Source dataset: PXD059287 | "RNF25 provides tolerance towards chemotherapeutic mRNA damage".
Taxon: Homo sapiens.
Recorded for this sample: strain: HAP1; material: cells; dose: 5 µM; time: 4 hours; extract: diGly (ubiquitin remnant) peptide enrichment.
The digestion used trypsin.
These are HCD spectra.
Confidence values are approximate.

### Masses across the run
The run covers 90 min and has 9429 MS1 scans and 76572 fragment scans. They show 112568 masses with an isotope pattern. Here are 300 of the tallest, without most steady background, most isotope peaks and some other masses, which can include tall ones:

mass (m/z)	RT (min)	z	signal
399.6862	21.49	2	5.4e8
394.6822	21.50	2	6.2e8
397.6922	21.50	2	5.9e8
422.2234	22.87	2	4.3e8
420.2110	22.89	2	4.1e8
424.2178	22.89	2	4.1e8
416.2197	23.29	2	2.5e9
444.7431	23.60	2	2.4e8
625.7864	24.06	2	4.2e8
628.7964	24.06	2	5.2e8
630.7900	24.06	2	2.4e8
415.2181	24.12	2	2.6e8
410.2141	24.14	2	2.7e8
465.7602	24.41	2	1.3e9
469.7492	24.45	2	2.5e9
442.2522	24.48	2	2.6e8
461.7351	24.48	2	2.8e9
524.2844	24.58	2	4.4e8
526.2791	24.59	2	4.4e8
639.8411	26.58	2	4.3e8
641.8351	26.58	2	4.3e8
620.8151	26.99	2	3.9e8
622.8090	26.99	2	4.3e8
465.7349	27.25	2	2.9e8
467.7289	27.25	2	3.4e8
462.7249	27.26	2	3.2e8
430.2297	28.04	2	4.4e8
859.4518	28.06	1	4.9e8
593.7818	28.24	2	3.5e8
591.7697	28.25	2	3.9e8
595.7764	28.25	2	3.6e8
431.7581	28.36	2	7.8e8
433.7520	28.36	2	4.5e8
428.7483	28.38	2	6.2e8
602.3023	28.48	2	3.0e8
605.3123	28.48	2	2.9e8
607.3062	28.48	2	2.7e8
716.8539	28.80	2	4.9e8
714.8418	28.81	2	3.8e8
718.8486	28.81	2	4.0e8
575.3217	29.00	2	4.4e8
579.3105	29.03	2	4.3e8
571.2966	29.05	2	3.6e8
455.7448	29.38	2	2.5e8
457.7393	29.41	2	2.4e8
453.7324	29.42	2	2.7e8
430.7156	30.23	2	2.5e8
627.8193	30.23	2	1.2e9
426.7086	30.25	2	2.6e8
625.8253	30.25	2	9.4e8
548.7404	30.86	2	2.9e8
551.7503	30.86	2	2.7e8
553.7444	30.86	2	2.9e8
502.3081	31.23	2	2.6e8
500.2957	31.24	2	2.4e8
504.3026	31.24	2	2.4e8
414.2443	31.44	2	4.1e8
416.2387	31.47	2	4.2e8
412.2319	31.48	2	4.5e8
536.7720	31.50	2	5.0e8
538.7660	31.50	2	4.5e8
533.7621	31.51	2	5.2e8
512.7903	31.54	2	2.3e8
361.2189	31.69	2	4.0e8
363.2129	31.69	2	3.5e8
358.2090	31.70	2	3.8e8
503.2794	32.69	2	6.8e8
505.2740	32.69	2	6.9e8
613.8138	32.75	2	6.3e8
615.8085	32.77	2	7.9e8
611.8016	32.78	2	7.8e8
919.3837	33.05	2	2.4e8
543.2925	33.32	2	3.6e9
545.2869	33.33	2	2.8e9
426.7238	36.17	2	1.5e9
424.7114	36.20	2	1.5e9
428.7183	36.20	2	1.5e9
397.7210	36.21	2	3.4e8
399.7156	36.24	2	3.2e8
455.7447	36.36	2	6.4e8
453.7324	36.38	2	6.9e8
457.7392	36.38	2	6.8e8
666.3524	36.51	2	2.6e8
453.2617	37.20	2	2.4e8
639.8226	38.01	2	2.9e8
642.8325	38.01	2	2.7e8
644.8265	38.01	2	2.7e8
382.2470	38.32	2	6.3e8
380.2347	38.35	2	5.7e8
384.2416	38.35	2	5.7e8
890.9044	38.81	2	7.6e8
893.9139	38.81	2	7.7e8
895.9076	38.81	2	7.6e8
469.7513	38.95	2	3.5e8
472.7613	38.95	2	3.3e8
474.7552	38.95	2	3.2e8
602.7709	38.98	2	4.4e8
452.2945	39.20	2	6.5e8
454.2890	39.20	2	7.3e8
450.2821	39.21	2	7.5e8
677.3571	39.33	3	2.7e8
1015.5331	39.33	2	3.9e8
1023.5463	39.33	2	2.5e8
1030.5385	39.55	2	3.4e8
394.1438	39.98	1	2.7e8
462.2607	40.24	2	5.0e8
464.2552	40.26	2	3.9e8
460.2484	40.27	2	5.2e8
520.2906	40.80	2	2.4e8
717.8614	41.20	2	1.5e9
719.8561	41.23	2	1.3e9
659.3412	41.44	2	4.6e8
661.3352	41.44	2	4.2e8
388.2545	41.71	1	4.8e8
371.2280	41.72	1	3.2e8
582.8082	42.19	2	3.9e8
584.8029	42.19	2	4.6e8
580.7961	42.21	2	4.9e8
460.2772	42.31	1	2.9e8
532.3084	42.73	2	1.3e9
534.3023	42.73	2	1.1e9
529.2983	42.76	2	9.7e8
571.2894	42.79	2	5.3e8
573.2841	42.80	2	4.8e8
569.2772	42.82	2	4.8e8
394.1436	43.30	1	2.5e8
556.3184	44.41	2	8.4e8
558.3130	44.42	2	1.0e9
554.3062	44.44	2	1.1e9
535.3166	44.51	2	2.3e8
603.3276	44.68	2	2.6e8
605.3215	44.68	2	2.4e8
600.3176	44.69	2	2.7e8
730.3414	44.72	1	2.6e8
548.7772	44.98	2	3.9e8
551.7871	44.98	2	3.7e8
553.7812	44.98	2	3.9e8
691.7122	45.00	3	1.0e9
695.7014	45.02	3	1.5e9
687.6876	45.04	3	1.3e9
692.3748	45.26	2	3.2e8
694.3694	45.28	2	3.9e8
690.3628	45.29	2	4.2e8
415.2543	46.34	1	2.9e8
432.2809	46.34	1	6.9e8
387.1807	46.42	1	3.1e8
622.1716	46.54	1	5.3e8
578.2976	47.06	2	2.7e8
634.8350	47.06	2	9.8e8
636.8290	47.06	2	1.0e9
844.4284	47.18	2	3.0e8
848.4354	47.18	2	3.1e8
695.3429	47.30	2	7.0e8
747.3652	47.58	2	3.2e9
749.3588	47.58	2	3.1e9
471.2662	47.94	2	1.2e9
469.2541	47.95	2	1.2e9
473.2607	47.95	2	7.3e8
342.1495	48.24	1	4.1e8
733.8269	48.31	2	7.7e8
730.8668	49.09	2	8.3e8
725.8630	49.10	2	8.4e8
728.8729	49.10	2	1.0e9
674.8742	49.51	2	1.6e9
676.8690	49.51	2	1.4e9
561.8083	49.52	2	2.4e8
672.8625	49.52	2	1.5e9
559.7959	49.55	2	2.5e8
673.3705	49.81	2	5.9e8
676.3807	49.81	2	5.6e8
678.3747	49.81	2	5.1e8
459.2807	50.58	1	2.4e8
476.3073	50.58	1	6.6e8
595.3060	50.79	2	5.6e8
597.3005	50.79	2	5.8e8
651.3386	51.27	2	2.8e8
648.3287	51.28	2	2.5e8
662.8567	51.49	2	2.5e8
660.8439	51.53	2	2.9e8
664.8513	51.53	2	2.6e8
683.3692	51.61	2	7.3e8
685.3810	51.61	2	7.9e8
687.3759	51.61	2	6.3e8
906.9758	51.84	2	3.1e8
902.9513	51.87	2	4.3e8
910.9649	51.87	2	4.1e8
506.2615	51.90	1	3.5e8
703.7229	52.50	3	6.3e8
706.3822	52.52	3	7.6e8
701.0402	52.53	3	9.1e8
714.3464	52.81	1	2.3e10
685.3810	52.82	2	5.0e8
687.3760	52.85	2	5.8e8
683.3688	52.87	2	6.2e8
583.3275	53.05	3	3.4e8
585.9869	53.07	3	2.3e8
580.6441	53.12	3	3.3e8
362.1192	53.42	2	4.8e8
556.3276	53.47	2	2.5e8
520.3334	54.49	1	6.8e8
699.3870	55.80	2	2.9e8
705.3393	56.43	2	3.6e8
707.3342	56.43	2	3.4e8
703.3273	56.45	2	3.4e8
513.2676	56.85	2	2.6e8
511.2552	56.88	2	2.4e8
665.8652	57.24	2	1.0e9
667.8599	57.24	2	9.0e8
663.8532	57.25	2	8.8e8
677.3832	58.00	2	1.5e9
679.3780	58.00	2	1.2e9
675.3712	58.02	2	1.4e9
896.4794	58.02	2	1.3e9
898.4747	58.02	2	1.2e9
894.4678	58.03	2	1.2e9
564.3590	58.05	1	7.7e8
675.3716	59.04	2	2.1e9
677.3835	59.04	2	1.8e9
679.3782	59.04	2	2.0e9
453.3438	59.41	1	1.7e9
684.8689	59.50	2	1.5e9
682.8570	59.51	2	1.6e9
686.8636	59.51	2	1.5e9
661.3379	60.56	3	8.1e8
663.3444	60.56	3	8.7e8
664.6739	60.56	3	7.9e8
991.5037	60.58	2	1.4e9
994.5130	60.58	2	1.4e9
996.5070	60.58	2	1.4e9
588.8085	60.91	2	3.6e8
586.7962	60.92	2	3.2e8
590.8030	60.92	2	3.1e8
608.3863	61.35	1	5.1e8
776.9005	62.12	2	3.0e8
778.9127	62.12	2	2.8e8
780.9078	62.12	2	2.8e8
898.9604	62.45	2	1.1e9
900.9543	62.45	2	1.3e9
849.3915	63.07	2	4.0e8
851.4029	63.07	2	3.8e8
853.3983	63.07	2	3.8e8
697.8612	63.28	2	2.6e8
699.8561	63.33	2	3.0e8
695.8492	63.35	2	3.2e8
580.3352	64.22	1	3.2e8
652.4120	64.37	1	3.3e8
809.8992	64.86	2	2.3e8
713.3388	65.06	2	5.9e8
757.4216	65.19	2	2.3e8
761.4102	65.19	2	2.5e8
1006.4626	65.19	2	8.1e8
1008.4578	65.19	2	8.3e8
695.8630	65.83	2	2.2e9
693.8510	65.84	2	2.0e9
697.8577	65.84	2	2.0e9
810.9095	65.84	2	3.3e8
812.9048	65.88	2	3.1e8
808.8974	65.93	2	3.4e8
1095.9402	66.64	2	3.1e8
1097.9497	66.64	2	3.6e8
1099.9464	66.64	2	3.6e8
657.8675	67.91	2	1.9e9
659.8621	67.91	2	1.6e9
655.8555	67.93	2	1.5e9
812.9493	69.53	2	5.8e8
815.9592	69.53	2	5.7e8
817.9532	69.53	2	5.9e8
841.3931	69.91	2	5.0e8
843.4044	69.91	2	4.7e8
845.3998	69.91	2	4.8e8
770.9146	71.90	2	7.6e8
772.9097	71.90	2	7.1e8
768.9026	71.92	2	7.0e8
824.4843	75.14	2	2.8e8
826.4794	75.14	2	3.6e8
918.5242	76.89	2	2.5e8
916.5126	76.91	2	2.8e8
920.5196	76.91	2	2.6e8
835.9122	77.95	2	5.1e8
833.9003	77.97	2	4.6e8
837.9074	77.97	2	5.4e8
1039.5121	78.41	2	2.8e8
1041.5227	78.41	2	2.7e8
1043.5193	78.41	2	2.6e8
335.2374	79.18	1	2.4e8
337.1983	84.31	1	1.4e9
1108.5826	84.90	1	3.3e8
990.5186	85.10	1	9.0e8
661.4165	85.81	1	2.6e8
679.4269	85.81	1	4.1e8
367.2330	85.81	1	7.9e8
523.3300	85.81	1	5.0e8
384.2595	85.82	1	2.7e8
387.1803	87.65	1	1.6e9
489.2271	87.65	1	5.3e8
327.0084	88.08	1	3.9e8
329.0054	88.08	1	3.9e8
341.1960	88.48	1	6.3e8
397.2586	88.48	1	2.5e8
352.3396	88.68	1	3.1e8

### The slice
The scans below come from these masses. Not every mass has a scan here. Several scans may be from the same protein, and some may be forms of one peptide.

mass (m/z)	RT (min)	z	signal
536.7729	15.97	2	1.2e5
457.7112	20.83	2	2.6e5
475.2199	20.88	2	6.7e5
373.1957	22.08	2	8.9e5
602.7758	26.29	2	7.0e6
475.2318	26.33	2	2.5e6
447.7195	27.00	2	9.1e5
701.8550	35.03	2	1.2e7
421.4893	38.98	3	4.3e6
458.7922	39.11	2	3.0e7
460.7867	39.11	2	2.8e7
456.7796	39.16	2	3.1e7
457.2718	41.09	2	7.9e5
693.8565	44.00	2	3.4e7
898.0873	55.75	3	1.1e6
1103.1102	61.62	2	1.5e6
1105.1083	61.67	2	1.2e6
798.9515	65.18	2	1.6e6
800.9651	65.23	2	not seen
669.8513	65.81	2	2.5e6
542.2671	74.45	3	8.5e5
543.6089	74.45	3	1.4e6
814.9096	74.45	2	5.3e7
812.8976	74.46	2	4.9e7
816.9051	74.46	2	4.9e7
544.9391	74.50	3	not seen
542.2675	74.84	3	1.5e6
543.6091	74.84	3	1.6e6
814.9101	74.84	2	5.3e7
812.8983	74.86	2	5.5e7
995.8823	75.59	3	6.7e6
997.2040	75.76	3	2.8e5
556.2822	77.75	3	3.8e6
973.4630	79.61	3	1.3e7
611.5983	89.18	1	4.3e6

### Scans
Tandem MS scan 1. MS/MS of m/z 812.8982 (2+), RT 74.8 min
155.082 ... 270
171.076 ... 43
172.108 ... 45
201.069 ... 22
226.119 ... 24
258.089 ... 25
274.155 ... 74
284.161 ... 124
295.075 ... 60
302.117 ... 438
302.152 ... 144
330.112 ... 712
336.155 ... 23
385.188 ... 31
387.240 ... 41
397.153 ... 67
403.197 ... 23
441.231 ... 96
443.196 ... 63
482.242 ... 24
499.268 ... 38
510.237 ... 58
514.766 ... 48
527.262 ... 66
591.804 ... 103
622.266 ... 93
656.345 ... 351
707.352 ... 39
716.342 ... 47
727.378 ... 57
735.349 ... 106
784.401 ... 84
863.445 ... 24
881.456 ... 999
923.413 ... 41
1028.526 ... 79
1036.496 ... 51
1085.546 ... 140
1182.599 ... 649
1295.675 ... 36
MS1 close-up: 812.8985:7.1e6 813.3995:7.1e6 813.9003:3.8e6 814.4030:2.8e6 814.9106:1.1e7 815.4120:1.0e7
Putative peptide: TC[+125.0477]LPGFPGAPC[+125.0477]AIK
Certainty: fairly high
Runners-up: none close
Fragment assignments: internal-PG 155.082, internal-PGA 226.119, a2 302.117, internal-PGF 302.152, b2 330.112, internal-APC[+125.0477] 397.153, y8^2 441.231, b3 443.196, internal-PC[+125.0477]AI 510.237, y9^2 514.766, internal-PGFPGA 527.262, y11^2 591.804, internal-PGAPC[+125.0477]A 622.266, y5 656.345, y6 727.378, y7 784.401, y8 881.456, y9 1028.526, y10 1085.546, y11 1182.599, y12 1295.675

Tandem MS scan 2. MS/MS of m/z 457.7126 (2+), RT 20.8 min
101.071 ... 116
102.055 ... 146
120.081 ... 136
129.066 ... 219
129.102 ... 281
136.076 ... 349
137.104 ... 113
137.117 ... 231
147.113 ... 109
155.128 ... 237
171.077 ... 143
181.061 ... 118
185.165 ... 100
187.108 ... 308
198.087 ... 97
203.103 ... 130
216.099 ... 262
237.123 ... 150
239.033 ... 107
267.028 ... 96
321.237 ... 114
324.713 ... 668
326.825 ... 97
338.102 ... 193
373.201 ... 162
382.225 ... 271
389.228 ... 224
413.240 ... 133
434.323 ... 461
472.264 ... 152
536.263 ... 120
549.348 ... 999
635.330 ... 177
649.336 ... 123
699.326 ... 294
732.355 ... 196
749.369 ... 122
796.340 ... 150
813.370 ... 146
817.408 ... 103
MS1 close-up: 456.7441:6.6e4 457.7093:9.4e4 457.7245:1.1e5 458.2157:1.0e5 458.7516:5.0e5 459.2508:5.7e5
Putative peptide: TNYM[Oxidation]YAK[Label:13C(6)15N(2)]
Certainty: high
Runners-up: none close
Fragment assignments: Y immonium 136.076, y1-H2O 137.117, y1 155.128, b2-H2O 198.087, b2 216.099, y3 389.228, y4-CH4SO 472.264, y4 536.263, y5-CH4SO 635.330, y5 699.326, y6-CH4SO 749.369, y6-NH3 796.340, y6 813.370

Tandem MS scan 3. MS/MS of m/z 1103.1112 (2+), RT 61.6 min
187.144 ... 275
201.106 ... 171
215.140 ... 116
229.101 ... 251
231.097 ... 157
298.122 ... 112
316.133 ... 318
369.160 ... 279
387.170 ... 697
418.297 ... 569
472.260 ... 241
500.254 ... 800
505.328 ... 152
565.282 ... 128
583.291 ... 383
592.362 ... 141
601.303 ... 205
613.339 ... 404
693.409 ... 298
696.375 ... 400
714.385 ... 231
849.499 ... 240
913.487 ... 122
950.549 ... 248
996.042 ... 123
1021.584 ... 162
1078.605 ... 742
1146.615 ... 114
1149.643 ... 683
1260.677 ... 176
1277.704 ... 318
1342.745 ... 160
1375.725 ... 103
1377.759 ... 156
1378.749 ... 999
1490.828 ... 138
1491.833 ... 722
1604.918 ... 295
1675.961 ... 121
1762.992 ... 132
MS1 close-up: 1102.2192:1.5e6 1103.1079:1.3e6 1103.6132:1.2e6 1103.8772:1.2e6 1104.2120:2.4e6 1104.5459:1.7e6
Putative peptide: TIPMSAIITQAGATGVTSSPGIK[Label:2H(4)]
Certainty: high
Runners-up: none close
Fragment assignments: a2 187.144, internal-PM-CO 201.106, b2 215.140, internal-PM 229.101, internal-PMS-H2O 298.122, internal-PMS 316.133, internal-PMSA 387.170, y4 418.297, internal-PMSAI 500.254, y5 505.328, b6-H2O 583.291, y6 592.362, b6 601.303, internal-PMSAII 613.339, y7 693.409, b7-H2O 696.375, b7 714.385, y9 849.499, y10 950.549, y21^2 996.042, y11 1021.584, y12 1078.605, y13 1149.643, y14-NH3 1260.677, y14 1277.704, y15 1378.749, y16 1491.833, y17 1604.918, y18 1675.961, y19 1762.992

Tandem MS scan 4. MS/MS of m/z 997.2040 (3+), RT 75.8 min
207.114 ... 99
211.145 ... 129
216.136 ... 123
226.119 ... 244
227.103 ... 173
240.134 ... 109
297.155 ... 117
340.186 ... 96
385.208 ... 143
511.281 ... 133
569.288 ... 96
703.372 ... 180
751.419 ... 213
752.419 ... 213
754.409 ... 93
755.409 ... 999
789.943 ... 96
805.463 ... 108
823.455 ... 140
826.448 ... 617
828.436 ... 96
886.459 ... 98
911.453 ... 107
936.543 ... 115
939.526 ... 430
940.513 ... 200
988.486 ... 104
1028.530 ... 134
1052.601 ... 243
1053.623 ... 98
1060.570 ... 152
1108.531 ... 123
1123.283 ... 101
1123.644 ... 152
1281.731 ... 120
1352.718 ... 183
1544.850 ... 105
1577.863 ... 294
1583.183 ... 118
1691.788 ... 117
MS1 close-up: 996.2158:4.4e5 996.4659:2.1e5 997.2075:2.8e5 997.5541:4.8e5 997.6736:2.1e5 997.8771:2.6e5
Putative peptide: TVESGLEVAAAPSVTPQAGTALLAPFPTQR[Label:13C(6)15N(4)]
Certainty: fairly high
Runners-up: none close
Fragment assignments: internal-PQ 226.119, internal-AAP 240.134, internal-PQA 297.155, internal-PSVT 385.208, y4 511.281, b6-H2O 569.288, y6 755.409, y7 826.448, b9 886.459, y8 939.526, b11 1028.530, y9 1052.601, y10 1123.644, y12 1281.731, y15 1577.863

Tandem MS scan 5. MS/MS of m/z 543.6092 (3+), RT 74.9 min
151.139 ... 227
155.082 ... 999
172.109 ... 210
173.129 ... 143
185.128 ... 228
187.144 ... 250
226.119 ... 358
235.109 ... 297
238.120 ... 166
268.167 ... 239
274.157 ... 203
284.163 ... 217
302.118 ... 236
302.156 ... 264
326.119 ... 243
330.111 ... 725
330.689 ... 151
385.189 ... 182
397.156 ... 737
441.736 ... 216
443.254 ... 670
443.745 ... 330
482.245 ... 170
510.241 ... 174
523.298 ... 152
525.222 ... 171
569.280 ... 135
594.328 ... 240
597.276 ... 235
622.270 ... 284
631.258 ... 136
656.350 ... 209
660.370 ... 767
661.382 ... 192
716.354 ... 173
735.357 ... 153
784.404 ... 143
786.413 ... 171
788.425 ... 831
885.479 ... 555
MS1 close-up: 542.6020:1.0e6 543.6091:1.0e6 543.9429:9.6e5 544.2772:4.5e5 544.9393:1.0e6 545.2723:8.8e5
Compared with scan 1, the neutral mass is about 4.02 Da heavier. Recurring here: that scan's b2. Moved by the same mass: scan 1's y5 to 660.370, y7 to 788.425, y8 to 885.479.
Putative peptide: TC[+125.0477]LPGFPGAPC[+125.0477]AIK[+4.0251]
Certainty: fairly high
Runners-up: none close
Fragment assignments: y1 151.139, internal-PGA 226.119, internal-LPG 268.167, a2 302.118, b2 330.111, y5^2 330.689, internal-APC[+125.0477] 397.156, internal-PC[+125.0477]AI 510.241, a5 569.280, b5 597.276, internal-PGAPC[+125.0477]A 622.270, y5 660.370, y7 788.425, y8 885.479

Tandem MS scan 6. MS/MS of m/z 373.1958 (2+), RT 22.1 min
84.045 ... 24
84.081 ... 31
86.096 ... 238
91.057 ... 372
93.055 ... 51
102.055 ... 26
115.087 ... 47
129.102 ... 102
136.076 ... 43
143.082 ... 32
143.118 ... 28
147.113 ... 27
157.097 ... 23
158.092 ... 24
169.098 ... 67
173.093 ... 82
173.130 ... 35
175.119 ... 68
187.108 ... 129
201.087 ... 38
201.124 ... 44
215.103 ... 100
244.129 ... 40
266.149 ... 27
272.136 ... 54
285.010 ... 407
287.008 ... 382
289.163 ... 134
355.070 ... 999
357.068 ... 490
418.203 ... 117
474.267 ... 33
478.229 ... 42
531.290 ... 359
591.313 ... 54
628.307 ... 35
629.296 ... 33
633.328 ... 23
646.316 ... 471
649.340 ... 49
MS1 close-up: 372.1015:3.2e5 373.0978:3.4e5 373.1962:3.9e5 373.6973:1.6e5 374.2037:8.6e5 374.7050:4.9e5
Putative peptide: VDGNVNK
Certainty: fairly high
Runners-up: none close
Fragment assignments: K-NH3 immonium 84.081, y1-H2O 129.102, y1 147.113, a2 187.108, b2 215.103, a3 244.129, y5^2 266.149, y4 474.267, y5 531.290, y6-H2O 628.307, y6-NH3 629.296, y6 646.316

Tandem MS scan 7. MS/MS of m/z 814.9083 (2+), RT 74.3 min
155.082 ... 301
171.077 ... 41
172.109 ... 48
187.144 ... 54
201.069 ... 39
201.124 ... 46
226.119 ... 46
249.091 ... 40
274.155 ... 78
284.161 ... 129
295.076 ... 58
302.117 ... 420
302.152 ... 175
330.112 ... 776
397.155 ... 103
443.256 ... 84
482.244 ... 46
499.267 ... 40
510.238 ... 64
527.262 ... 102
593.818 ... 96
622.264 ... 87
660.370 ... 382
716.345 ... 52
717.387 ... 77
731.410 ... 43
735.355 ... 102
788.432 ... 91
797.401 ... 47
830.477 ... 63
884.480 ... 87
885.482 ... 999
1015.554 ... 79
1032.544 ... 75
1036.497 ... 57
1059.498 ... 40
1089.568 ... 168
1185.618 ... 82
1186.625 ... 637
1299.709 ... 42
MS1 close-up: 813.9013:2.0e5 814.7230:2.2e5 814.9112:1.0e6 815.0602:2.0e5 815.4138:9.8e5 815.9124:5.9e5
Same neutral mass as scan 5, in a different charge state. Recurring here: scan 5's b2, y5, y7 and y8.
Putative peptide: TC[+125.0477]LPGFPGAPC[+125.0477]AIK[+4.0251]
Certainty: fairly high
Runners-up: none close
Fragment assignments: internal-PG 155.082, internal-PGA 226.119, a2 302.117, internal-PGF 302.152, b2 330.112, internal-APC[+125.0477] 397.155, internal-PC[+125.0477]AI 510.238, internal-PGFPGA 527.262, y11^2 593.818, internal-PGAPC[+125.0477]A 622.264, y5 660.370, y6 731.410, y7 788.432, y8 885.482, y9 1032.544, y10 1089.568, y11 1186.625, y12 1299.709

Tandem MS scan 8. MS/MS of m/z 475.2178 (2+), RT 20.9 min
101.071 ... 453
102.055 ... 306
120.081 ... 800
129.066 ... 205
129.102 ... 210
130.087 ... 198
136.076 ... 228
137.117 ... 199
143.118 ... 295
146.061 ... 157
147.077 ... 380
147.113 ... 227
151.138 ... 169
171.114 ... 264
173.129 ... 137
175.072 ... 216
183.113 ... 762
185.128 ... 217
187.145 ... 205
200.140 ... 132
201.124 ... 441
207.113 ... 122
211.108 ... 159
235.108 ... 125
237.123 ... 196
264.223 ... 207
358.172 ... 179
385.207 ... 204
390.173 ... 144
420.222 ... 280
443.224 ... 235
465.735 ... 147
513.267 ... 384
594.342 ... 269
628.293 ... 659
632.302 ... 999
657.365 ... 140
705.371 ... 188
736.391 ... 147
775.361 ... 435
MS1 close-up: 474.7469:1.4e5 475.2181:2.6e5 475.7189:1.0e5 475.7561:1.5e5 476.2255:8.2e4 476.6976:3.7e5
Putative peptide: SSFDQAER[Label:13C(6)15N(4)]
Certainty: high
Runners-up: none close
Fragment assignments: Q immonium 101.071, E immonium 102.055, F immonium 120.081, a2 147.077, b2 175.072, y1 185.128, y3 385.207, y4 513.267, y5 628.293, y6 775.361

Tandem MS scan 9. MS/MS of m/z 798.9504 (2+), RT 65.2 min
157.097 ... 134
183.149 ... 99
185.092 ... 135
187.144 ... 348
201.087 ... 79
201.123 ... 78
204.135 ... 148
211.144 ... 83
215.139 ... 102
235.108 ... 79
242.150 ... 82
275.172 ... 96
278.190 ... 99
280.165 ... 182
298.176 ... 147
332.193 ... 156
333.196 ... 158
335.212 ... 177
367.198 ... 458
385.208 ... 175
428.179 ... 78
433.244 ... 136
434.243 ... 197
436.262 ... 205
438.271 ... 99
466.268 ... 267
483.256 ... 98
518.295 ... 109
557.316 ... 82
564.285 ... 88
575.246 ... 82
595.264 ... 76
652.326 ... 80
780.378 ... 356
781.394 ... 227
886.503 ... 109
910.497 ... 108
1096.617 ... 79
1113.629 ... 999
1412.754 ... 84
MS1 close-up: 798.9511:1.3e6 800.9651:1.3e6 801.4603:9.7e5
Putative peptide: SPISVPGGSALISNLGK
Certainty: fairly high
Runners-up: none close
Fragment assignments: a2 157.097, internal-PI-CO 183.149, b2 185.092, internal-IS 201.123, y2 204.135, internal-PI 211.144, b3-H2O 280.165, b3 298.176, b4-H2O 367.198, b4 385.208, b5-H2O 466.268, internal-PGGSAL 483.256, y5 518.295, y12^2 557.316, y12 1113.629

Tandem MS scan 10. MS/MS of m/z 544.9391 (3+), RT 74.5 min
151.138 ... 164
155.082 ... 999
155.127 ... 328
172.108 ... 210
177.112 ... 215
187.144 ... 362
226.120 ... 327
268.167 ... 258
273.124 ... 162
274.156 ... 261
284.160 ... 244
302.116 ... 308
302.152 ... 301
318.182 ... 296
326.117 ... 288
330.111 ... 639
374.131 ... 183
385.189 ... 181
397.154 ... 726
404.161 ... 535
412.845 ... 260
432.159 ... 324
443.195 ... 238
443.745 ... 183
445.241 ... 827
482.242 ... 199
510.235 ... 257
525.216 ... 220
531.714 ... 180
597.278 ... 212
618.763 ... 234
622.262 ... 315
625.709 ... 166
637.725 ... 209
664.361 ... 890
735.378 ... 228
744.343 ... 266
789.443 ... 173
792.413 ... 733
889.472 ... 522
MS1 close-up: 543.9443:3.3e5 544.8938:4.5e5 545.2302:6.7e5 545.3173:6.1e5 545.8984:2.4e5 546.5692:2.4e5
Compared with scan 1, this peptide measures about 8.01 Da heavier. The peaks in common include scan 1's b2 and b3. Moved by the same mass, divided by the ion's charge: scan 1's y5 to 664.361, y7 to 792.413, y8 to 889.472, y8^2 to 445.241.
Putative peptide: TC[+125.0477]LPGFPGAPC[+125.0477]AIK[+8.0142]
Certainty: fairly high
Runners-up: none close
Fragment assignments: y1 155.127, internal-PGA 226.120, internal-LPG 268.167, y4^2 284.160, a2 302.116, internal-PGF 302.152, b2 330.111, internal-APC[+125.0477] 397.154, b3 443.195, y8^2 445.241, b5 597.278, y5 664.361, b6 744.343, y7 792.413, y8 889.472

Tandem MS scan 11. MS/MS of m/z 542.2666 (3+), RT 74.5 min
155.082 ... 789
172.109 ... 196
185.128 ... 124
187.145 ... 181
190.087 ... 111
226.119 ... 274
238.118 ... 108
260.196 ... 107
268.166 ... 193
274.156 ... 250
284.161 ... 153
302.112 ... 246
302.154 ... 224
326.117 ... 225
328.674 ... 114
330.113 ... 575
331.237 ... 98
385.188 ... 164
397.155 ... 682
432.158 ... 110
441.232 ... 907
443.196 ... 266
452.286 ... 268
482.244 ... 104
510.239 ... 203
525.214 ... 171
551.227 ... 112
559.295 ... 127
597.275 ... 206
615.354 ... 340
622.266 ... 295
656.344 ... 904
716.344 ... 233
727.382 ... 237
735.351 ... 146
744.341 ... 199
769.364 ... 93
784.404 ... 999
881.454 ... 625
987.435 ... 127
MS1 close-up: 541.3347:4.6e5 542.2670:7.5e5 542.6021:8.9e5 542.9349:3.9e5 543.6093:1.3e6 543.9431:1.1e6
Same neutral mass as scan 1, in a different charge state and at about the same time. Shared peaks include that scan's b2, b3, y5, y6, y7, y8 and y8^2.
Putative peptide: TC[+125.0477]LPGFPGAPC[+125.0477]AIK
Certainty: fairly high
Runners-up: none close
Fragment assignments: internal-PG 155.082, internal-AI 185.128, internal-PGA 226.119, y2 260.196, internal-LPG 268.166, internal-PC[+125.0477] 326.117, y5^2 328.674, b2 330.113, y3 331.237, internal-APC[+125.0477] 397.155, y8^2 441.232, b3 443.196, internal-PC[+125.0477]AI 510.239, internal-PGAPC[+125.0477] 551.227, y4 559.295, b5 597.275, internal-PGAPC[+125.0477]A 622.266, y5 656.344, a6 716.344, y6 727.382, b6 744.341, y7 784.404, y8 881.454

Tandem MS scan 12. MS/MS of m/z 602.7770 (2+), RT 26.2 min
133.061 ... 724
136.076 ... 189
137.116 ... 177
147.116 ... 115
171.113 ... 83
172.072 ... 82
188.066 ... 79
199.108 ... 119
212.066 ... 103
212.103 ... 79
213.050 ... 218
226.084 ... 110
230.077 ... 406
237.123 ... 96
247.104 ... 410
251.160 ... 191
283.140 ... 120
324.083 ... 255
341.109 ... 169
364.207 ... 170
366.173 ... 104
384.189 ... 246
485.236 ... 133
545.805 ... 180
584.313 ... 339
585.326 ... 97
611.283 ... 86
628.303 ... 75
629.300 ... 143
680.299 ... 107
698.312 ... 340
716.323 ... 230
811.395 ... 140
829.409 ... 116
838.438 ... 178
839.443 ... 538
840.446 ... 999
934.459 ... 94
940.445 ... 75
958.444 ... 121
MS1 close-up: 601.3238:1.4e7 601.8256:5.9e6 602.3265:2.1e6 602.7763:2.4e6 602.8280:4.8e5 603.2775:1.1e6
Putative peptide: TPNATSGSLENN
Certainty: high
Runners-up: none close
Fragment assignments: y1 133.061, a2 171.113, b2 199.108, internal-PN 212.103, y2-NH3 230.077, y2 247.104, internal-PNA 283.140, b4 384.189, b5 485.236, b7-H2O 611.283, b8-H2O 698.312, b8 716.323, b9-H2O 811.395, b9 829.409, b10-H2O 940.445, b10 958.444

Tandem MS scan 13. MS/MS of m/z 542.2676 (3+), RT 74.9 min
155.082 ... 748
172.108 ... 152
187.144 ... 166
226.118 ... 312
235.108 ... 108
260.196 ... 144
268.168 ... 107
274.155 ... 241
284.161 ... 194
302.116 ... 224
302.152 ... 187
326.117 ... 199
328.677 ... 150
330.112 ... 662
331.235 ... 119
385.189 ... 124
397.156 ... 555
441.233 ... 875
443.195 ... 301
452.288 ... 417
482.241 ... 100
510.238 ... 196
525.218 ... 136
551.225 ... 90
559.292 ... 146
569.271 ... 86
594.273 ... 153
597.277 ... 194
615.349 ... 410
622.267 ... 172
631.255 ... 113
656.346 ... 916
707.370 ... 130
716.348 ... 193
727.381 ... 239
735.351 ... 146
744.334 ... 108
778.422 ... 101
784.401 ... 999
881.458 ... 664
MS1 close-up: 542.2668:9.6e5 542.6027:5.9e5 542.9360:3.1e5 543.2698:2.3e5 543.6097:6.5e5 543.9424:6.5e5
Same neutral mass as scan 1, at another charge and at about the same time. Shared peaks include scan 1's b2, b3, y5, y6, y7, y8 and y8^2.
Putative peptide: TC[+125.0477]LPGFPGAPC[+125.0477]AIK
Certainty: fairly high
Runners-up: none close
Fragment assignments: internal-PG 155.082, internal-PGA 226.118, y2 260.196, internal-LPG 268.168, a2 302.116, internal-PGF 302.152, internal-PC[+125.0477] 326.117, y5^2 328.677, b2 330.112, y3 331.235, internal-APC[+125.0477] 397.156, y8^2 441.233, b3 443.195, internal-PC[+125.0477]AI 510.238, internal-PGAPC[+125.0477] 551.225, y4 559.292, b5 597.277, internal-PGAPC[+125.0477]A 622.267, y5 656.346, a6 716.348, y6 727.381, b6 744.334, y7 784.401, y8 881.458

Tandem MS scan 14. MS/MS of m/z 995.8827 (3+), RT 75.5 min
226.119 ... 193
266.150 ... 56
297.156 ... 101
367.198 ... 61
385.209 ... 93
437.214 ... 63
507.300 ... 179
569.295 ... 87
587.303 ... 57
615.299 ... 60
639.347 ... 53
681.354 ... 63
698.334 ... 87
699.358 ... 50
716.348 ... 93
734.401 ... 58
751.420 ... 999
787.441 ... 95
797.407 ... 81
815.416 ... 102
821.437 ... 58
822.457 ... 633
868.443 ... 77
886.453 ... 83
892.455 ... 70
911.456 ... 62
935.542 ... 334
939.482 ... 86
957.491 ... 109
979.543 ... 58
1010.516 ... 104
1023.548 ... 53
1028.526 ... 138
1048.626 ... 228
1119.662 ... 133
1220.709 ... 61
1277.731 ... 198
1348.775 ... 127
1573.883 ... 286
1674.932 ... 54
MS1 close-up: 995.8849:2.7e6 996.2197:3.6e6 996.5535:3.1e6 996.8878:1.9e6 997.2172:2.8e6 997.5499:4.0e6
Relative to scan 4, the neutral mass is about 3.96 Da lighter. Recurring here: that scan's b9 and b11. Shifted by that mass: scan 4's y8 to 935.542, y9 to 1048.626, y10 to 1119.662, y15 to 1573.883.
Putative peptide: TVESGLEVAAAPSVTPQAGTALLAPFPTQR[Label:13C(6)]
Certainty: fairly high
Runners-up: none close
Fragment assignments: internal-PQ 226.119, internal-PQA 297.156, internal-PSVT 385.209, y4 507.300, b6-H2O 569.295, b6 587.303, b7-H2O 698.334, b7 716.348, y6-NH3 734.401, y6 751.420, y15^2 787.441, b8-H2O 797.407, b8 815.416, y7 822.457, b9-H2O 868.443, b9 886.453, y8 935.542, b10-H2O 939.482, b10 957.491, y19^2 979.543, b11-H2O 1010.516, b11 1028.526, y9 1048.626, y10 1119.662, y11 1220.709, y12 1277.731, y13 1348.775, y15 1573.883, y16 1674.932

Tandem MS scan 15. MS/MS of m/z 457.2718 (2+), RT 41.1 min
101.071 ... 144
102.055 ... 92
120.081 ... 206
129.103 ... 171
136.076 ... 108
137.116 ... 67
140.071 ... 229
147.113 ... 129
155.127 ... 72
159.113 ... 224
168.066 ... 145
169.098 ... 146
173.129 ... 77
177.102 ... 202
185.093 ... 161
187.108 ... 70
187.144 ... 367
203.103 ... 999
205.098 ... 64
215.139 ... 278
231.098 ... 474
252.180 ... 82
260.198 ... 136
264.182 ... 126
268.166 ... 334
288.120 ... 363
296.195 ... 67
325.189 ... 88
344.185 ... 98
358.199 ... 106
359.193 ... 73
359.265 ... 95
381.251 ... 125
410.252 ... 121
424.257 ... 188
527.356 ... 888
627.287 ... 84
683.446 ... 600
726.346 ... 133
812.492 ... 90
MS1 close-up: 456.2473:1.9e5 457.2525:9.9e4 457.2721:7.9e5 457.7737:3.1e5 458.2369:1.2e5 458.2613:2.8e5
Putative peptide: TQ[Deamidated]GVPAVLK
Certainty: high
Runners-up: none close
Fragment assignments: y1-H2O 129.103, y1 147.113, internal-PA 169.098, a2 203.103, b2 231.098, y2 260.198, y5^2 264.182, internal-VPA 268.166, b3 288.120, internal-GVPA 325.189, y3 359.265, internal-PAVL 381.251, y5 527.356, y7 683.446, y8 812.492

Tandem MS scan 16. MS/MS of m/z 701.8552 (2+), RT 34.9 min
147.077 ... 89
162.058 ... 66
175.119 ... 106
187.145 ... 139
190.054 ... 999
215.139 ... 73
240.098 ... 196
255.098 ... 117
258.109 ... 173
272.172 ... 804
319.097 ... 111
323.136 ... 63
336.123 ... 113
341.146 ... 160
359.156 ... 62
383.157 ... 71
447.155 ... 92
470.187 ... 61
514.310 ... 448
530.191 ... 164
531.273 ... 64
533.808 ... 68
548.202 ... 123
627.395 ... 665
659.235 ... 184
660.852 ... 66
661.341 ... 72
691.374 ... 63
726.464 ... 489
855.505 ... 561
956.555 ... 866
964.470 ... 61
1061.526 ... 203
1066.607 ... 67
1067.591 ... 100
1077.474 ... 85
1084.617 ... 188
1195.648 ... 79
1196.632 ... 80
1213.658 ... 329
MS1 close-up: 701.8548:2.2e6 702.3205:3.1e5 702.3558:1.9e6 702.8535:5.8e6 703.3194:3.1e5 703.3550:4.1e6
Putative peptide: [Acetyl]-M[Oxidation]EQTEVLK[GG]PR
Certainty: high
Runners-up: none close
Fragment assignments: a1 162.058, y1 175.119, b1 190.054, internal-EQ-H2O 240.098, b2-CH4SO 255.098, internal-EQ 258.109, y2 272.172, b2 319.097, internal-EQT-H2O 341.146, internal-EQT 359.156, b3-CH4SO 383.157, b3 447.155, y3 514.310, b4-H2O 530.191, y8-H2O^2 533.808, b4 548.202, y4 627.395, b5-H2O 659.235, y5 726.464, y6 855.505, y7 956.555, y8-H2O 1066.607, y8-NH3 1067.591, y8 1084.617, y9-H2O 1195.648, y9-NH3 1196.632, y9 1213.658

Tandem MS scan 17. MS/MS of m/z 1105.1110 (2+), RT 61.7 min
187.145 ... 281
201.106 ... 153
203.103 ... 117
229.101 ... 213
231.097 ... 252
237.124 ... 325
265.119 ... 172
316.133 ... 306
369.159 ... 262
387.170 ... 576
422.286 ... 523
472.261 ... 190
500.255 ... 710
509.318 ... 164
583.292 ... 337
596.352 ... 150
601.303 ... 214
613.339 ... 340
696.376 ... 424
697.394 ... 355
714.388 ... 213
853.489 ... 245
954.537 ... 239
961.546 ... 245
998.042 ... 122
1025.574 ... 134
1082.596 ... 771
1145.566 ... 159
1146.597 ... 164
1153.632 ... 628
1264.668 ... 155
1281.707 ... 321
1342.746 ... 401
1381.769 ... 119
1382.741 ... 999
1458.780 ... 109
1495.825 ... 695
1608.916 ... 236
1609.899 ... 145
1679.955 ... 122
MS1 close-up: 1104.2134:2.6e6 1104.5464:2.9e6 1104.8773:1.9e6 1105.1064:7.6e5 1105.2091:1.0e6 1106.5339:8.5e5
Relative to scan 3, this peptide measures about 4.00 Da heavier. The peaks in common include scan 3's b6 and b7. Moved by the same mass: that scan's y4 to 422.286, y5 to 509.318, y6 to 596.352, y7 to 697.394, y9 to 853.489.
Putative peptide: TIPMSAIITQAGATGVTSSPGIK[Label:13C(6)15N(2)]
Certainty: high
Runners-up: none close
Fragment assignments: a2 187.145, internal-PM-CO 201.106, internal-PM 229.101, internal-PMS 316.133, internal-PMSA 387.170, y4 422.286, internal-PMSAI 500.255, y5 509.318, b6-H2O 583.292, y6 596.352, b6 601.303, internal-PMSAII 613.339, b7-H2O 696.376, y7 697.394, b7 714.388, y9 853.489, y10 954.537, y21^2 998.042, y11 1025.574, y12 1082.596, y13 1153.632, y14-NH3 1264.668, y15 1382.741, y16 1495.825, y17 1608.916, y18 1679.955

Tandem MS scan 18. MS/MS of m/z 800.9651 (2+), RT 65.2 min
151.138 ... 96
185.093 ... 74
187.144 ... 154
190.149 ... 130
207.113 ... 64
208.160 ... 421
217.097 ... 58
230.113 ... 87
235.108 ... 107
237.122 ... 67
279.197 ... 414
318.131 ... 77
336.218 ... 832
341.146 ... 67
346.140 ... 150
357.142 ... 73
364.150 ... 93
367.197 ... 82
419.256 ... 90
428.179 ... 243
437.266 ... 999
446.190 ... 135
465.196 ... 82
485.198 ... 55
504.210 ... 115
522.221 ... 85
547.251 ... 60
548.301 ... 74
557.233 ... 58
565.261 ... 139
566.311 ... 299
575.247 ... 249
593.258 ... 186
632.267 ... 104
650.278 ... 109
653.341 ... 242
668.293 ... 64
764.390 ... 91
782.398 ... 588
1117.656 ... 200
Against scan 9, the neutral mass is about 4.03 Da heavier. Shared peaks include that scan's b2. Shifted by that mass: that scan's y2 to 208.160, y12 to 1117.656.
Putative peptide: SPISVPGGSALISNLGK[Label:2H(4)]
Certainty: low
Runners-up: none close
Fragment assignments: y1 151.138, b2 185.093, y2-H2O 190.149, y2 208.160, b4-H2O 367.197, b9-H2O 764.390, b9 782.398, y12 1117.656

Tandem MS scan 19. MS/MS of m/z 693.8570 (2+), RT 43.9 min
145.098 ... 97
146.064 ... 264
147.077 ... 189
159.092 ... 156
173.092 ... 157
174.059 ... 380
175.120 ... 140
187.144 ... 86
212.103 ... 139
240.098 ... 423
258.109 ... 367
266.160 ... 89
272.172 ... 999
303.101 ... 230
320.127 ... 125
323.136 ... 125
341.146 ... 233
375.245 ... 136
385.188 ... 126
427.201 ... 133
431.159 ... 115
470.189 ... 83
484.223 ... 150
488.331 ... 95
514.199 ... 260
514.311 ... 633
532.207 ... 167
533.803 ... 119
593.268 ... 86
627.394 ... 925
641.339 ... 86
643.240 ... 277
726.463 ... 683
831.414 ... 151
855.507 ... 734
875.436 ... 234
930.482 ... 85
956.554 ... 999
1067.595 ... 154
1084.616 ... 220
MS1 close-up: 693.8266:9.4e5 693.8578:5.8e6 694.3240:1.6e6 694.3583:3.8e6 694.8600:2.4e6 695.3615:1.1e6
Compared with scan 16, this peptide measures about 16.00 Da lighter. Shared peaks include scan 16's y1, y2, y3, y4, y5, y6, y7 and y8. Moved by the same mass: that scan's b1 to 174.059, b2 to 303.101, b3 to 431.159, b4 to 532.207.
Putative peptide: [Acetyl]-MEQTEVLK[GG]PR
Certainty: high
Runners-up: none close
Fragment assignments: a1 146.064, b1 174.059, y1 175.120, internal-EQ-H2O 240.098, internal-EQ 258.109, y2 272.172, b2 303.101, b3 431.159, b4-H2O 514.199, y3 514.311, b4 532.207, y8-H2O^2 533.803, y4 627.394, b5-H2O 643.240, y5 726.463, y6 855.507, y7 956.554, y8-NH3 1067.595, y8 1084.616

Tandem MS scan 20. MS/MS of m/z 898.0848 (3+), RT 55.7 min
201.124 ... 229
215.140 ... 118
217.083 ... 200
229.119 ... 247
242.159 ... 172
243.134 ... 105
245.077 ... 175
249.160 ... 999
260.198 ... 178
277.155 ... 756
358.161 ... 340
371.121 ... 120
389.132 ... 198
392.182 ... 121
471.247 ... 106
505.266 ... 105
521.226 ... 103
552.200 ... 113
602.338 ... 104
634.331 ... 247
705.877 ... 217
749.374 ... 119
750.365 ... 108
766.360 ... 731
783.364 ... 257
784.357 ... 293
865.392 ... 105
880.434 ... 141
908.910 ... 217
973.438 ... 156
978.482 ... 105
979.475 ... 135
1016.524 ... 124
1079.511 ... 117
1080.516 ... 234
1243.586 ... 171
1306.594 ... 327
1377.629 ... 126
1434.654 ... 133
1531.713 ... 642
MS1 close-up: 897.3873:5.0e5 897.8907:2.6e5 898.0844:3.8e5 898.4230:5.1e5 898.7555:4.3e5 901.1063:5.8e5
Putative peptide: LYLDELEGGGNPGASC[+125.0477]K[+114.0429]DTSGEIK
Certainty: fairly high
Runners-up: none close
Fragment assignments: internal-LD-CO 201.124, internal-EL-CO 215.140, internal-DT 217.083, internal-LD 229.119, internal-EL 243.134, internal-DE 245.077, a2 249.160, y2 260.198, b2 277.155, internal-LDE 358.161, internal-YLD 392.182, internal-LDEL 471.247, b4 505.266, internal-YLDE 521.226, y6 634.331, y7 749.374, y13^2 766.360, y17^2 908.910, y18^2 973.438, y10 1306.594, y11 1377.629, y12 1434.654, y13 1531.713

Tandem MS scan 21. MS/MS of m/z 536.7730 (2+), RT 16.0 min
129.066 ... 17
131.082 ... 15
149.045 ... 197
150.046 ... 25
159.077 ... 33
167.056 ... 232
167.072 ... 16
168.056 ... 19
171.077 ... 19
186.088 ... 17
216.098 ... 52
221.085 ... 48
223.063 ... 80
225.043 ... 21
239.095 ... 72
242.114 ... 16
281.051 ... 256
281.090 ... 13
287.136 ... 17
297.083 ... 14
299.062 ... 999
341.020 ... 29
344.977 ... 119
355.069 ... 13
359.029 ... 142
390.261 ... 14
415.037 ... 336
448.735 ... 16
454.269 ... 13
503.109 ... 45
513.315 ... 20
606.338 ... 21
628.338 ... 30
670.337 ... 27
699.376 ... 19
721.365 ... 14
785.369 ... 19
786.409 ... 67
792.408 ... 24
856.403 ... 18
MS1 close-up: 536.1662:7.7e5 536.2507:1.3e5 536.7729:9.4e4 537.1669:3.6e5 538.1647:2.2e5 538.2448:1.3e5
Putative peptide: TGQSADSGTIK[Label:13C(6)15N(2)]
Certainty: fairly high
Runners-up: none close
Fragment assignments: a2 131.082, b2 159.077, b3 287.136, y9-H2O^2 448.735, y5 513.315, y6 628.338, y7 699.376, y8 786.409

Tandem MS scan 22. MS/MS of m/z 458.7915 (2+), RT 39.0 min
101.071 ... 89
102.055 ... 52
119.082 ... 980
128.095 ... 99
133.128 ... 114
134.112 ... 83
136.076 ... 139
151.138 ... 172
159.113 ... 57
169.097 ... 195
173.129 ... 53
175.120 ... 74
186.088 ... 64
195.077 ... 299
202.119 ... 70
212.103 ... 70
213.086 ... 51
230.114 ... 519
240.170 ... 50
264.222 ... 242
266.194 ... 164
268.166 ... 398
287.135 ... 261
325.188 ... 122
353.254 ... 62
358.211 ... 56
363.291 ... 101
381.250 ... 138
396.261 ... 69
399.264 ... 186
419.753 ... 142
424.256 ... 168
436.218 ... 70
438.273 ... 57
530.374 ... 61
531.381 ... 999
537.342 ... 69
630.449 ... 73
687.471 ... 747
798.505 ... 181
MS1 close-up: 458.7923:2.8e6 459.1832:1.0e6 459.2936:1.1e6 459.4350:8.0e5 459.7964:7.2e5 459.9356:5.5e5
Putative peptide: TQGVPAVLK[Label:2H(4)]
Certainty: high
Runners-up: none close
Fragment assignments: Q immonium 101.071, y1-H2O 133.128, y1-NH3 134.112, y1 151.138, internal-PA 169.097, internal-QG 186.088, a2 202.119, b2-H2O 212.103, b2-NH3 213.086, b2 230.114, y2 264.222, y5^2 266.194, internal-VPA 268.166, b3 287.135, internal-GVPA 325.188, y3 363.291, internal-PAVL 381.250, y5 531.381, y6 630.449, y7 687.471, y8-NH3 798.505

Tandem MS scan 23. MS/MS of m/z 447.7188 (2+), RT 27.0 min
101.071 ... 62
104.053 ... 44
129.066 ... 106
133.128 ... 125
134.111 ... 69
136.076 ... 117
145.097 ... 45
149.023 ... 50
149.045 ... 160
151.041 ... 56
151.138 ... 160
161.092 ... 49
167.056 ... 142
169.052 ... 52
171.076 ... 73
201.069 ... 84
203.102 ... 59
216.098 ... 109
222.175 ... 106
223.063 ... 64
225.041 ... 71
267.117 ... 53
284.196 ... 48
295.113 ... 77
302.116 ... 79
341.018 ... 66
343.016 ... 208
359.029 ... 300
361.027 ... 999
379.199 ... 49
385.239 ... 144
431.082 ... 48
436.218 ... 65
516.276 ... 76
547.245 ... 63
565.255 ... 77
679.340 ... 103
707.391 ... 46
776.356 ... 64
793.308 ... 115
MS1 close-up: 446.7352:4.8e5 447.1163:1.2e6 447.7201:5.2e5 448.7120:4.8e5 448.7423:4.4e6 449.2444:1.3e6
Compared with scan 2, the neutral mass is about 19.99 Da lighter. Recurring here: that scan's b2. Shifted by that mass: that scan's y4 to 516.276, y5 to 679.340.
Putative peptide: TNYMYAK[Label:2H(4)]
Certainty: high
Runners-up: none close
Fragment assignments: M immonium 104.053, y1-H2O 133.128, y1-NH3 134.111, Y immonium 136.076, y1 151.138, b2 216.098, y2 222.175, y3 385.239, y4 516.276, y5 679.340, y6-NH3 776.356

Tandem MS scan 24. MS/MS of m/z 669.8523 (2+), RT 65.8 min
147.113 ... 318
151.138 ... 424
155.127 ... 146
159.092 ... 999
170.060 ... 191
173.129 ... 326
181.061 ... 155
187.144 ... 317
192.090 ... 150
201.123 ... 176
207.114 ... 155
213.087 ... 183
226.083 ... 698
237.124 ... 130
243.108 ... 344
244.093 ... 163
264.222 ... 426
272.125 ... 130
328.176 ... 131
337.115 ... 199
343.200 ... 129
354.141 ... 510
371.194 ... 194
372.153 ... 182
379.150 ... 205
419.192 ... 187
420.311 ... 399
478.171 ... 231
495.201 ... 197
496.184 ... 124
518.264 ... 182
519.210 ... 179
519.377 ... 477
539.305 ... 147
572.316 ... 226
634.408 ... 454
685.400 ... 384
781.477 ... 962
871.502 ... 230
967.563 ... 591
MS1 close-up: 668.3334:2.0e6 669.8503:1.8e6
Putative peptide: ENQWFDVGVIK[Label:2H(4)]
Certainty: high
Runners-up: none close
Fragment assignments: y1 151.138, W immonium 159.092, b2-H2O 226.083, internal-NQ 243.108, b2 244.093, y2 264.222, internal-DVG 272.125, b3-H2O 354.141, internal-DVGV 371.194, b3 372.153, internal-FDVG 419.192, y4 420.311, y5 519.377, y9-H2O^2 539.305, y6 634.408, y7 781.477, y8 967.563

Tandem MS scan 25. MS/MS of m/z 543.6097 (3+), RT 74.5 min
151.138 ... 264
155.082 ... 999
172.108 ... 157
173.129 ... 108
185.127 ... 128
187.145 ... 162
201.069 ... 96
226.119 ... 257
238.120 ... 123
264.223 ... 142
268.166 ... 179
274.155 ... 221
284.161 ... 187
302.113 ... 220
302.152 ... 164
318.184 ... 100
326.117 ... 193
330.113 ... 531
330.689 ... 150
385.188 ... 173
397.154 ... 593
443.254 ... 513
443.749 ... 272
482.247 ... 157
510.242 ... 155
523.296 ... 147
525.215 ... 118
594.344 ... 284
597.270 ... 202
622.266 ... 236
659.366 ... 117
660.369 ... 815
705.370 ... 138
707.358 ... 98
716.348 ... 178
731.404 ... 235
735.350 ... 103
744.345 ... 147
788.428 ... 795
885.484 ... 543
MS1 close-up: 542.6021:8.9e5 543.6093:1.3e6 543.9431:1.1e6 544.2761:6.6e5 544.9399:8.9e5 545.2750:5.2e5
Same precursor as scan 5 and at about the same time. Recurring here: scan 5's b2, b5, y1, y5, y5^2, y7 and y8.
Putative peptide: TC[+125.0477]LPGFPGAPC[+125.0477]AIK[+4.0251]
Certainty: fairly high
Runners-up: none close
Fragment assignments: y1 151.138, internal-PGA 226.119, y2 264.223, internal-LPG 268.166, internal-PGF 302.152, b2 330.113, y5^2 330.689, internal-APC[+125.0477] 397.154, internal-PC[+125.0477]AI 510.242, b5 597.270, internal-PGAPC[+125.0477]A 622.266, y5 660.369, a6 716.348, y6 731.404, b6 744.345, y7 788.428, y8 885.484

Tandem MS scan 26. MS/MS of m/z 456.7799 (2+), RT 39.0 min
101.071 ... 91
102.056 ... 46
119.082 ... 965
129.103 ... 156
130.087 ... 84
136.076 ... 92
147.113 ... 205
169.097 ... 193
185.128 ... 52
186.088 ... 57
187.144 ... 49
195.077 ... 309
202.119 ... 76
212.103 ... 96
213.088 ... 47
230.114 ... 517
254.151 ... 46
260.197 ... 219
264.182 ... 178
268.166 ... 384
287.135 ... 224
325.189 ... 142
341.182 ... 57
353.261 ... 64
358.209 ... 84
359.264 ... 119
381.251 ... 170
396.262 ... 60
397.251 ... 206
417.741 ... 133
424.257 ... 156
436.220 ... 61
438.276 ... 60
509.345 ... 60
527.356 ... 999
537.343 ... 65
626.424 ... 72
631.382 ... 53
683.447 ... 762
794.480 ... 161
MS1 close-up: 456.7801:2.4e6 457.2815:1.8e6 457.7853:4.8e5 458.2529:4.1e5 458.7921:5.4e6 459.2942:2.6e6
Compared with scan 15, this peptide measures about 0.98 Da lighter. Shared peaks include scan 15's y1, y2, y3, y5, y5^2 and y7. Shifted by that mass: scan 15's b2 to 230.114, b3 to 287.135.
Putative peptide: TQGVPAVLK
Certainty: high
Runners-up: none close
Fragment assignments: Q immonium 101.071, y1-H2O 129.103, y1-NH3 130.087, y1 147.113, internal-PA 169.097, internal-QG 186.088, a2 202.119, b2-H2O 212.103, b2-NH3 213.088, b2 230.114, internal-GVP 254.151, y2 260.197, y5^2 264.182, internal-VPA 268.166, b3 287.135, internal-GVPA 325.189, y3 359.264, internal-PAVL 381.251, y5 527.356, y6 626.424, y7 683.447, y8-NH3 794.480

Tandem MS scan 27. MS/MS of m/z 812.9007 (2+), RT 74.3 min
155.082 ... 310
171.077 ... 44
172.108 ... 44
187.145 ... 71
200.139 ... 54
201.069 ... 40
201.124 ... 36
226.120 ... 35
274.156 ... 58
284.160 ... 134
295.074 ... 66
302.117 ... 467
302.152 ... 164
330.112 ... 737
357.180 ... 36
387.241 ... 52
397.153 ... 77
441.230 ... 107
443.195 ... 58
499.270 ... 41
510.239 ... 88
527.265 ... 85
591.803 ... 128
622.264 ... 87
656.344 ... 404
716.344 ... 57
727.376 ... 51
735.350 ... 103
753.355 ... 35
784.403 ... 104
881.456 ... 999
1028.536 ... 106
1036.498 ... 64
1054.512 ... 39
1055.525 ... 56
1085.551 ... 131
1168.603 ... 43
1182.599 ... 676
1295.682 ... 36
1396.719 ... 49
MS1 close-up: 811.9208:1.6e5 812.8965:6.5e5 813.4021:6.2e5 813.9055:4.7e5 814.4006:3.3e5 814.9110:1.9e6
Same precursor as scan 1 and at about the same time. The peaks in common include that scan's y6, y7, y8, y8^2, y10, y11, y11^2 and y12.
Putative peptide: TC[+125.0477]LPGFPGAPC[+125.0477]AIK
Certainty: fairly high
Runners-up: none close
Fragment assignments: internal-PG 155.082, internal-PGA 226.120, a2 302.117, internal-PGF 302.152, b2 330.112, internal-APC[+125.0477] 397.153, y8^2 441.230, b3 443.195, internal-PC[+125.0477]AI 510.239, internal-PGFPGA 527.265, y11^2 591.803, internal-PGAPC[+125.0477]A 622.264, y5 656.344, y6 727.376, y7 784.403, y8 881.456, y10 1085.551, y11 1182.599, y12 1295.682

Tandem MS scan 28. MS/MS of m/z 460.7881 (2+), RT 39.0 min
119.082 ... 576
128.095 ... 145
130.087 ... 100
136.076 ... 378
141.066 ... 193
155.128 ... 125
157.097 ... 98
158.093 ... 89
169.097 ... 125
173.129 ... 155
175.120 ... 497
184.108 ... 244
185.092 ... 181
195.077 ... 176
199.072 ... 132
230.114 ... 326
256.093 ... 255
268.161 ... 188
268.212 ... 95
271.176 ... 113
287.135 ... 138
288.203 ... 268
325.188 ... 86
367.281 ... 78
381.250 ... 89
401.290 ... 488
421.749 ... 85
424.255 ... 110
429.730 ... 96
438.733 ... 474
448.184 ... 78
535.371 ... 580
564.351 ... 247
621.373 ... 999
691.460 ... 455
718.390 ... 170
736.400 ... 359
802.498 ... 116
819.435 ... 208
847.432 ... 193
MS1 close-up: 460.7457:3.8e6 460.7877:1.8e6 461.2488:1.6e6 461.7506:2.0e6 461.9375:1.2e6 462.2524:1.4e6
Relative to scan 26, the neutral mass is about 8.02 Da heavier. Shared peaks include scan 26's b2 and b3. Moved by the same mass: that scan's y1 to 155.128, y2 to 268.212, y3 to 367.281, y5 to 535.371, y7 to 691.460.
Putative peptide: TQGVPAVLK[Label:13C(6)15N(2)]
Certainty: high
Runners-up: none close
Fragment assignments: y1 155.128, b2 230.114, y2 268.212, b3 287.135, internal-GVPA 325.188, y3 367.281, internal-PAVL 381.250, y5 535.371, y7 691.460, y8-NH3 802.498

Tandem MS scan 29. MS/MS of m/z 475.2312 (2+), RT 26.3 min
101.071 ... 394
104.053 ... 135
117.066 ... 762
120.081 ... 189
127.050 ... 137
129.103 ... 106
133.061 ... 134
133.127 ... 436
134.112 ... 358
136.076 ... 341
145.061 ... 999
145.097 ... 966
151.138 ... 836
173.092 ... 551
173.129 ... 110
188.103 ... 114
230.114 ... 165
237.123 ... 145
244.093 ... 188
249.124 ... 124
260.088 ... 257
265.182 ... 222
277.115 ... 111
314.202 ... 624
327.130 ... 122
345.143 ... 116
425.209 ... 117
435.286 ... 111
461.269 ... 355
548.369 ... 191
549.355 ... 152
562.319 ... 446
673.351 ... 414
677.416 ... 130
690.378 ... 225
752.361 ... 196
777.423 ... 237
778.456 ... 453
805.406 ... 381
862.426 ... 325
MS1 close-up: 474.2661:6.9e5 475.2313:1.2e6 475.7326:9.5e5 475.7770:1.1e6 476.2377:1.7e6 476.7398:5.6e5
Putative peptide: SGDQTFYK[Label:2H(4)]
Certainty: high
Runners-up: none close
Fragment assignments: Q immonium 101.071, a2 117.066, F immonium 120.081, b2-H2O 127.050, y1-H2O 133.127, y1-NH3 134.112, Y immonium 136.076, b2 145.061, y1 151.138, internal-QT 230.114, internal-DQ 244.093, internal-TF 249.124, b3 260.088, y2 314.202, internal-DQT-H2O 327.130, internal-DQT 345.143, y3 461.269, y4 562.319, y5-NH3 673.351, y5 690.378, y6 805.406, y7 862.426

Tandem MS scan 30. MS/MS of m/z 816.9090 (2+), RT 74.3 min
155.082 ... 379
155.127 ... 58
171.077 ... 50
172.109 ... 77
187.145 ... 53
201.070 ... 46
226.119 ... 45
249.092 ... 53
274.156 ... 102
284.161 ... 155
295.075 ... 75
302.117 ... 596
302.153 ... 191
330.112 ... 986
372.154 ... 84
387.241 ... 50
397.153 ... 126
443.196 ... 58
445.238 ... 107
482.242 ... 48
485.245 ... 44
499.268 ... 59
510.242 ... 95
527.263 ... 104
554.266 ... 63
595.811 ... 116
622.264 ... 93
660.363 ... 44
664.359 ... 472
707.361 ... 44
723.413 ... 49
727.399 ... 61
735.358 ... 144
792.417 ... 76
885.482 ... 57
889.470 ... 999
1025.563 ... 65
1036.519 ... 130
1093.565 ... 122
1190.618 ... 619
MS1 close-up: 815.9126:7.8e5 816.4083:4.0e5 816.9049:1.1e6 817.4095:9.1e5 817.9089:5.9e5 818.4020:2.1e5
Same neutral mass as scan 10, at another charge and at about the same time. The peaks in common include scan 10's b2, b3, y1, y5, y7, y8 and y8^2.
Putative peptide: TC[+125.0477]LPGFPGAPC[+125.0477]AIK[+8.0142]
Certainty: fairly high
Runners-up: none close
Fragment assignments: internal-PG 155.082, y1 155.127, internal-PGA 226.119, a2 302.117, internal-PGF 302.153, b2 330.112, internal-APC[+125.0477] 397.153, b3 443.196, y8^2 445.238, internal-PC[+125.0477]AI 510.242, internal-PGFPGA 527.263, y11^2 595.811, internal-PGAPC[+125.0477]A 622.264, y5 664.359, y7 792.417, y8 889.470, y10 1093.565, y11 1190.618

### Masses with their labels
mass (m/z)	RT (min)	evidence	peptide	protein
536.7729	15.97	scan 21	TGQSADSGTIK[Label:13C(6)15N(2)]	GOPC
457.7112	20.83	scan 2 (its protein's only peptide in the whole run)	TNYM[Oxidation]YAK[Label:13C(6)15N(2)]	NPTX1 (rests on one peptide)
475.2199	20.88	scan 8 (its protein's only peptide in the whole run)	SSFDQAER[Label:13C(6)15N(4)]	EEF1D (rests on one peptide)
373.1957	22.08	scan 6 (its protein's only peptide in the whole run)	VDGNVNK	ARHGAP29 (rests on one peptide)
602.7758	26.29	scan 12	TPNATSGSLENN	CDO1
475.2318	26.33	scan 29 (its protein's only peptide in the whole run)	SGDQTFYK[Label:2H(4)]	PDCD2L (rests on one peptide)
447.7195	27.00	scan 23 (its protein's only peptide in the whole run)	TNYMYAK[Label:2H(4)]	NPTX1 (rests on one peptide)
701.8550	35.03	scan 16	[Acetyl]-M[Oxidation]EQTEVLK[GG]PR	CDO1
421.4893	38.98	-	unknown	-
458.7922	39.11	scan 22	TQGVPAVLK[Label:2H(4)]	HCFC1
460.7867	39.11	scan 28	TQGVPAVLK[Label:13C(6)15N(2)]	HCFC1
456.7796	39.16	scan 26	TQGVPAVLK	HCFC1
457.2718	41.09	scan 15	TQ[Deamidated]GVPAVLK	HCFC1
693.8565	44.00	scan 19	[Acetyl]-MEQTEVLK[GG]PR	CDO1
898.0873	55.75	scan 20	LYLDELEGGGNPGASC[+125.0477]K[+114.0429]DTSGEIK	GOPC
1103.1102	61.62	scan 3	TIPMSAIITQAGATGVTSSPGIK[Label:2H(4)]	HCFC1
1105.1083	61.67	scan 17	TIPMSAIITQAGATGVTSSPGIK[Label:13C(6)15N(2)]	HCFC1
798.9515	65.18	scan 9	SPISVPGGSALISNLGK	HCFC1
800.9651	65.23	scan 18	SPISVPGGSALISNLGK[Label:2H(4)] (uncertain)	HCFC1, if the peptide is right
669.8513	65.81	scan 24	ENQWFDVGVIK[Label:2H(4)]	HCFC1
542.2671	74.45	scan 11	TC[+125.0477]LPGFPGAPC[+125.0477]AIK	HCFC1
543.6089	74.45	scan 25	TC[+125.0477]LPGFPGAPC[+125.0477]AIK[+4.0251]	HCFC1
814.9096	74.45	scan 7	TC[+125.0477]LPGFPGAPC[+125.0477]AIK[+4.0251]	HCFC1
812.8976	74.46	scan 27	TC[+125.0477]LPGFPGAPC[+125.0477]AIK	HCFC1
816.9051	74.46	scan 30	TC[+125.0477]LPGFPGAPC[+125.0477]AIK[+8.0142]	HCFC1
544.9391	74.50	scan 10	TC[+125.0477]LPGFPGAPC[+125.0477]AIK[+8.0142]	HCFC1
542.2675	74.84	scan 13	TC[+125.0477]LPGFPGAPC[+125.0477]AIK	HCFC1
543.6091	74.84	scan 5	TC[+125.0477]LPGFPGAPC[+125.0477]AIK[+4.0251]	HCFC1
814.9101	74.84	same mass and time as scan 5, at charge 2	TC[+125.0477]LPGFPGAPC[+125.0477]AIK[+4.0251]	HCFC1
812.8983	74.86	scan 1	TC[+125.0477]LPGFPGAPC[+125.0477]AIK	HCFC1
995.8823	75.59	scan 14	TVESGLEVAAAPSVTPQAGTALLAPFPTQR[Label:13C(6)]	HCFC1
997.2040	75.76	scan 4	TVESGLEVAAAPSVTPQAGTALLAPFPTQR[Label:13C(6)15N(4)]	HCFC1
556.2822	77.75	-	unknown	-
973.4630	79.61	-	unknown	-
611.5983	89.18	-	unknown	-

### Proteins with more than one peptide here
- Scans 1, 3, 4, 5, 7, 9, 10, 11, 13, 14, 15, 17, 22, 24, 25, 26, 27, 28 and 30: 6 peptides of Host cell factor 1 (HCFC1, P51610). These scans cover residues 480-488, 666-682, 771-793, 1386-1415, 1809-1819 and 1885-1898 of its 2035 residues. Scan 18 may belong here too.
- Scans 12, 16 and 19: 2 peptides of Cysteine dioxygenase type 1 (CDO1, Q16878). These scans cover residues 1-10 and 189-200 of its 200 residues.
- Scans 20 and 21: 2 peptides of Golgi-associated PDZ and coiled-coil motif-containing protein (GOPC, Q9HD26). These scans cover residues 137-147 and 393-416 of its 462 residues.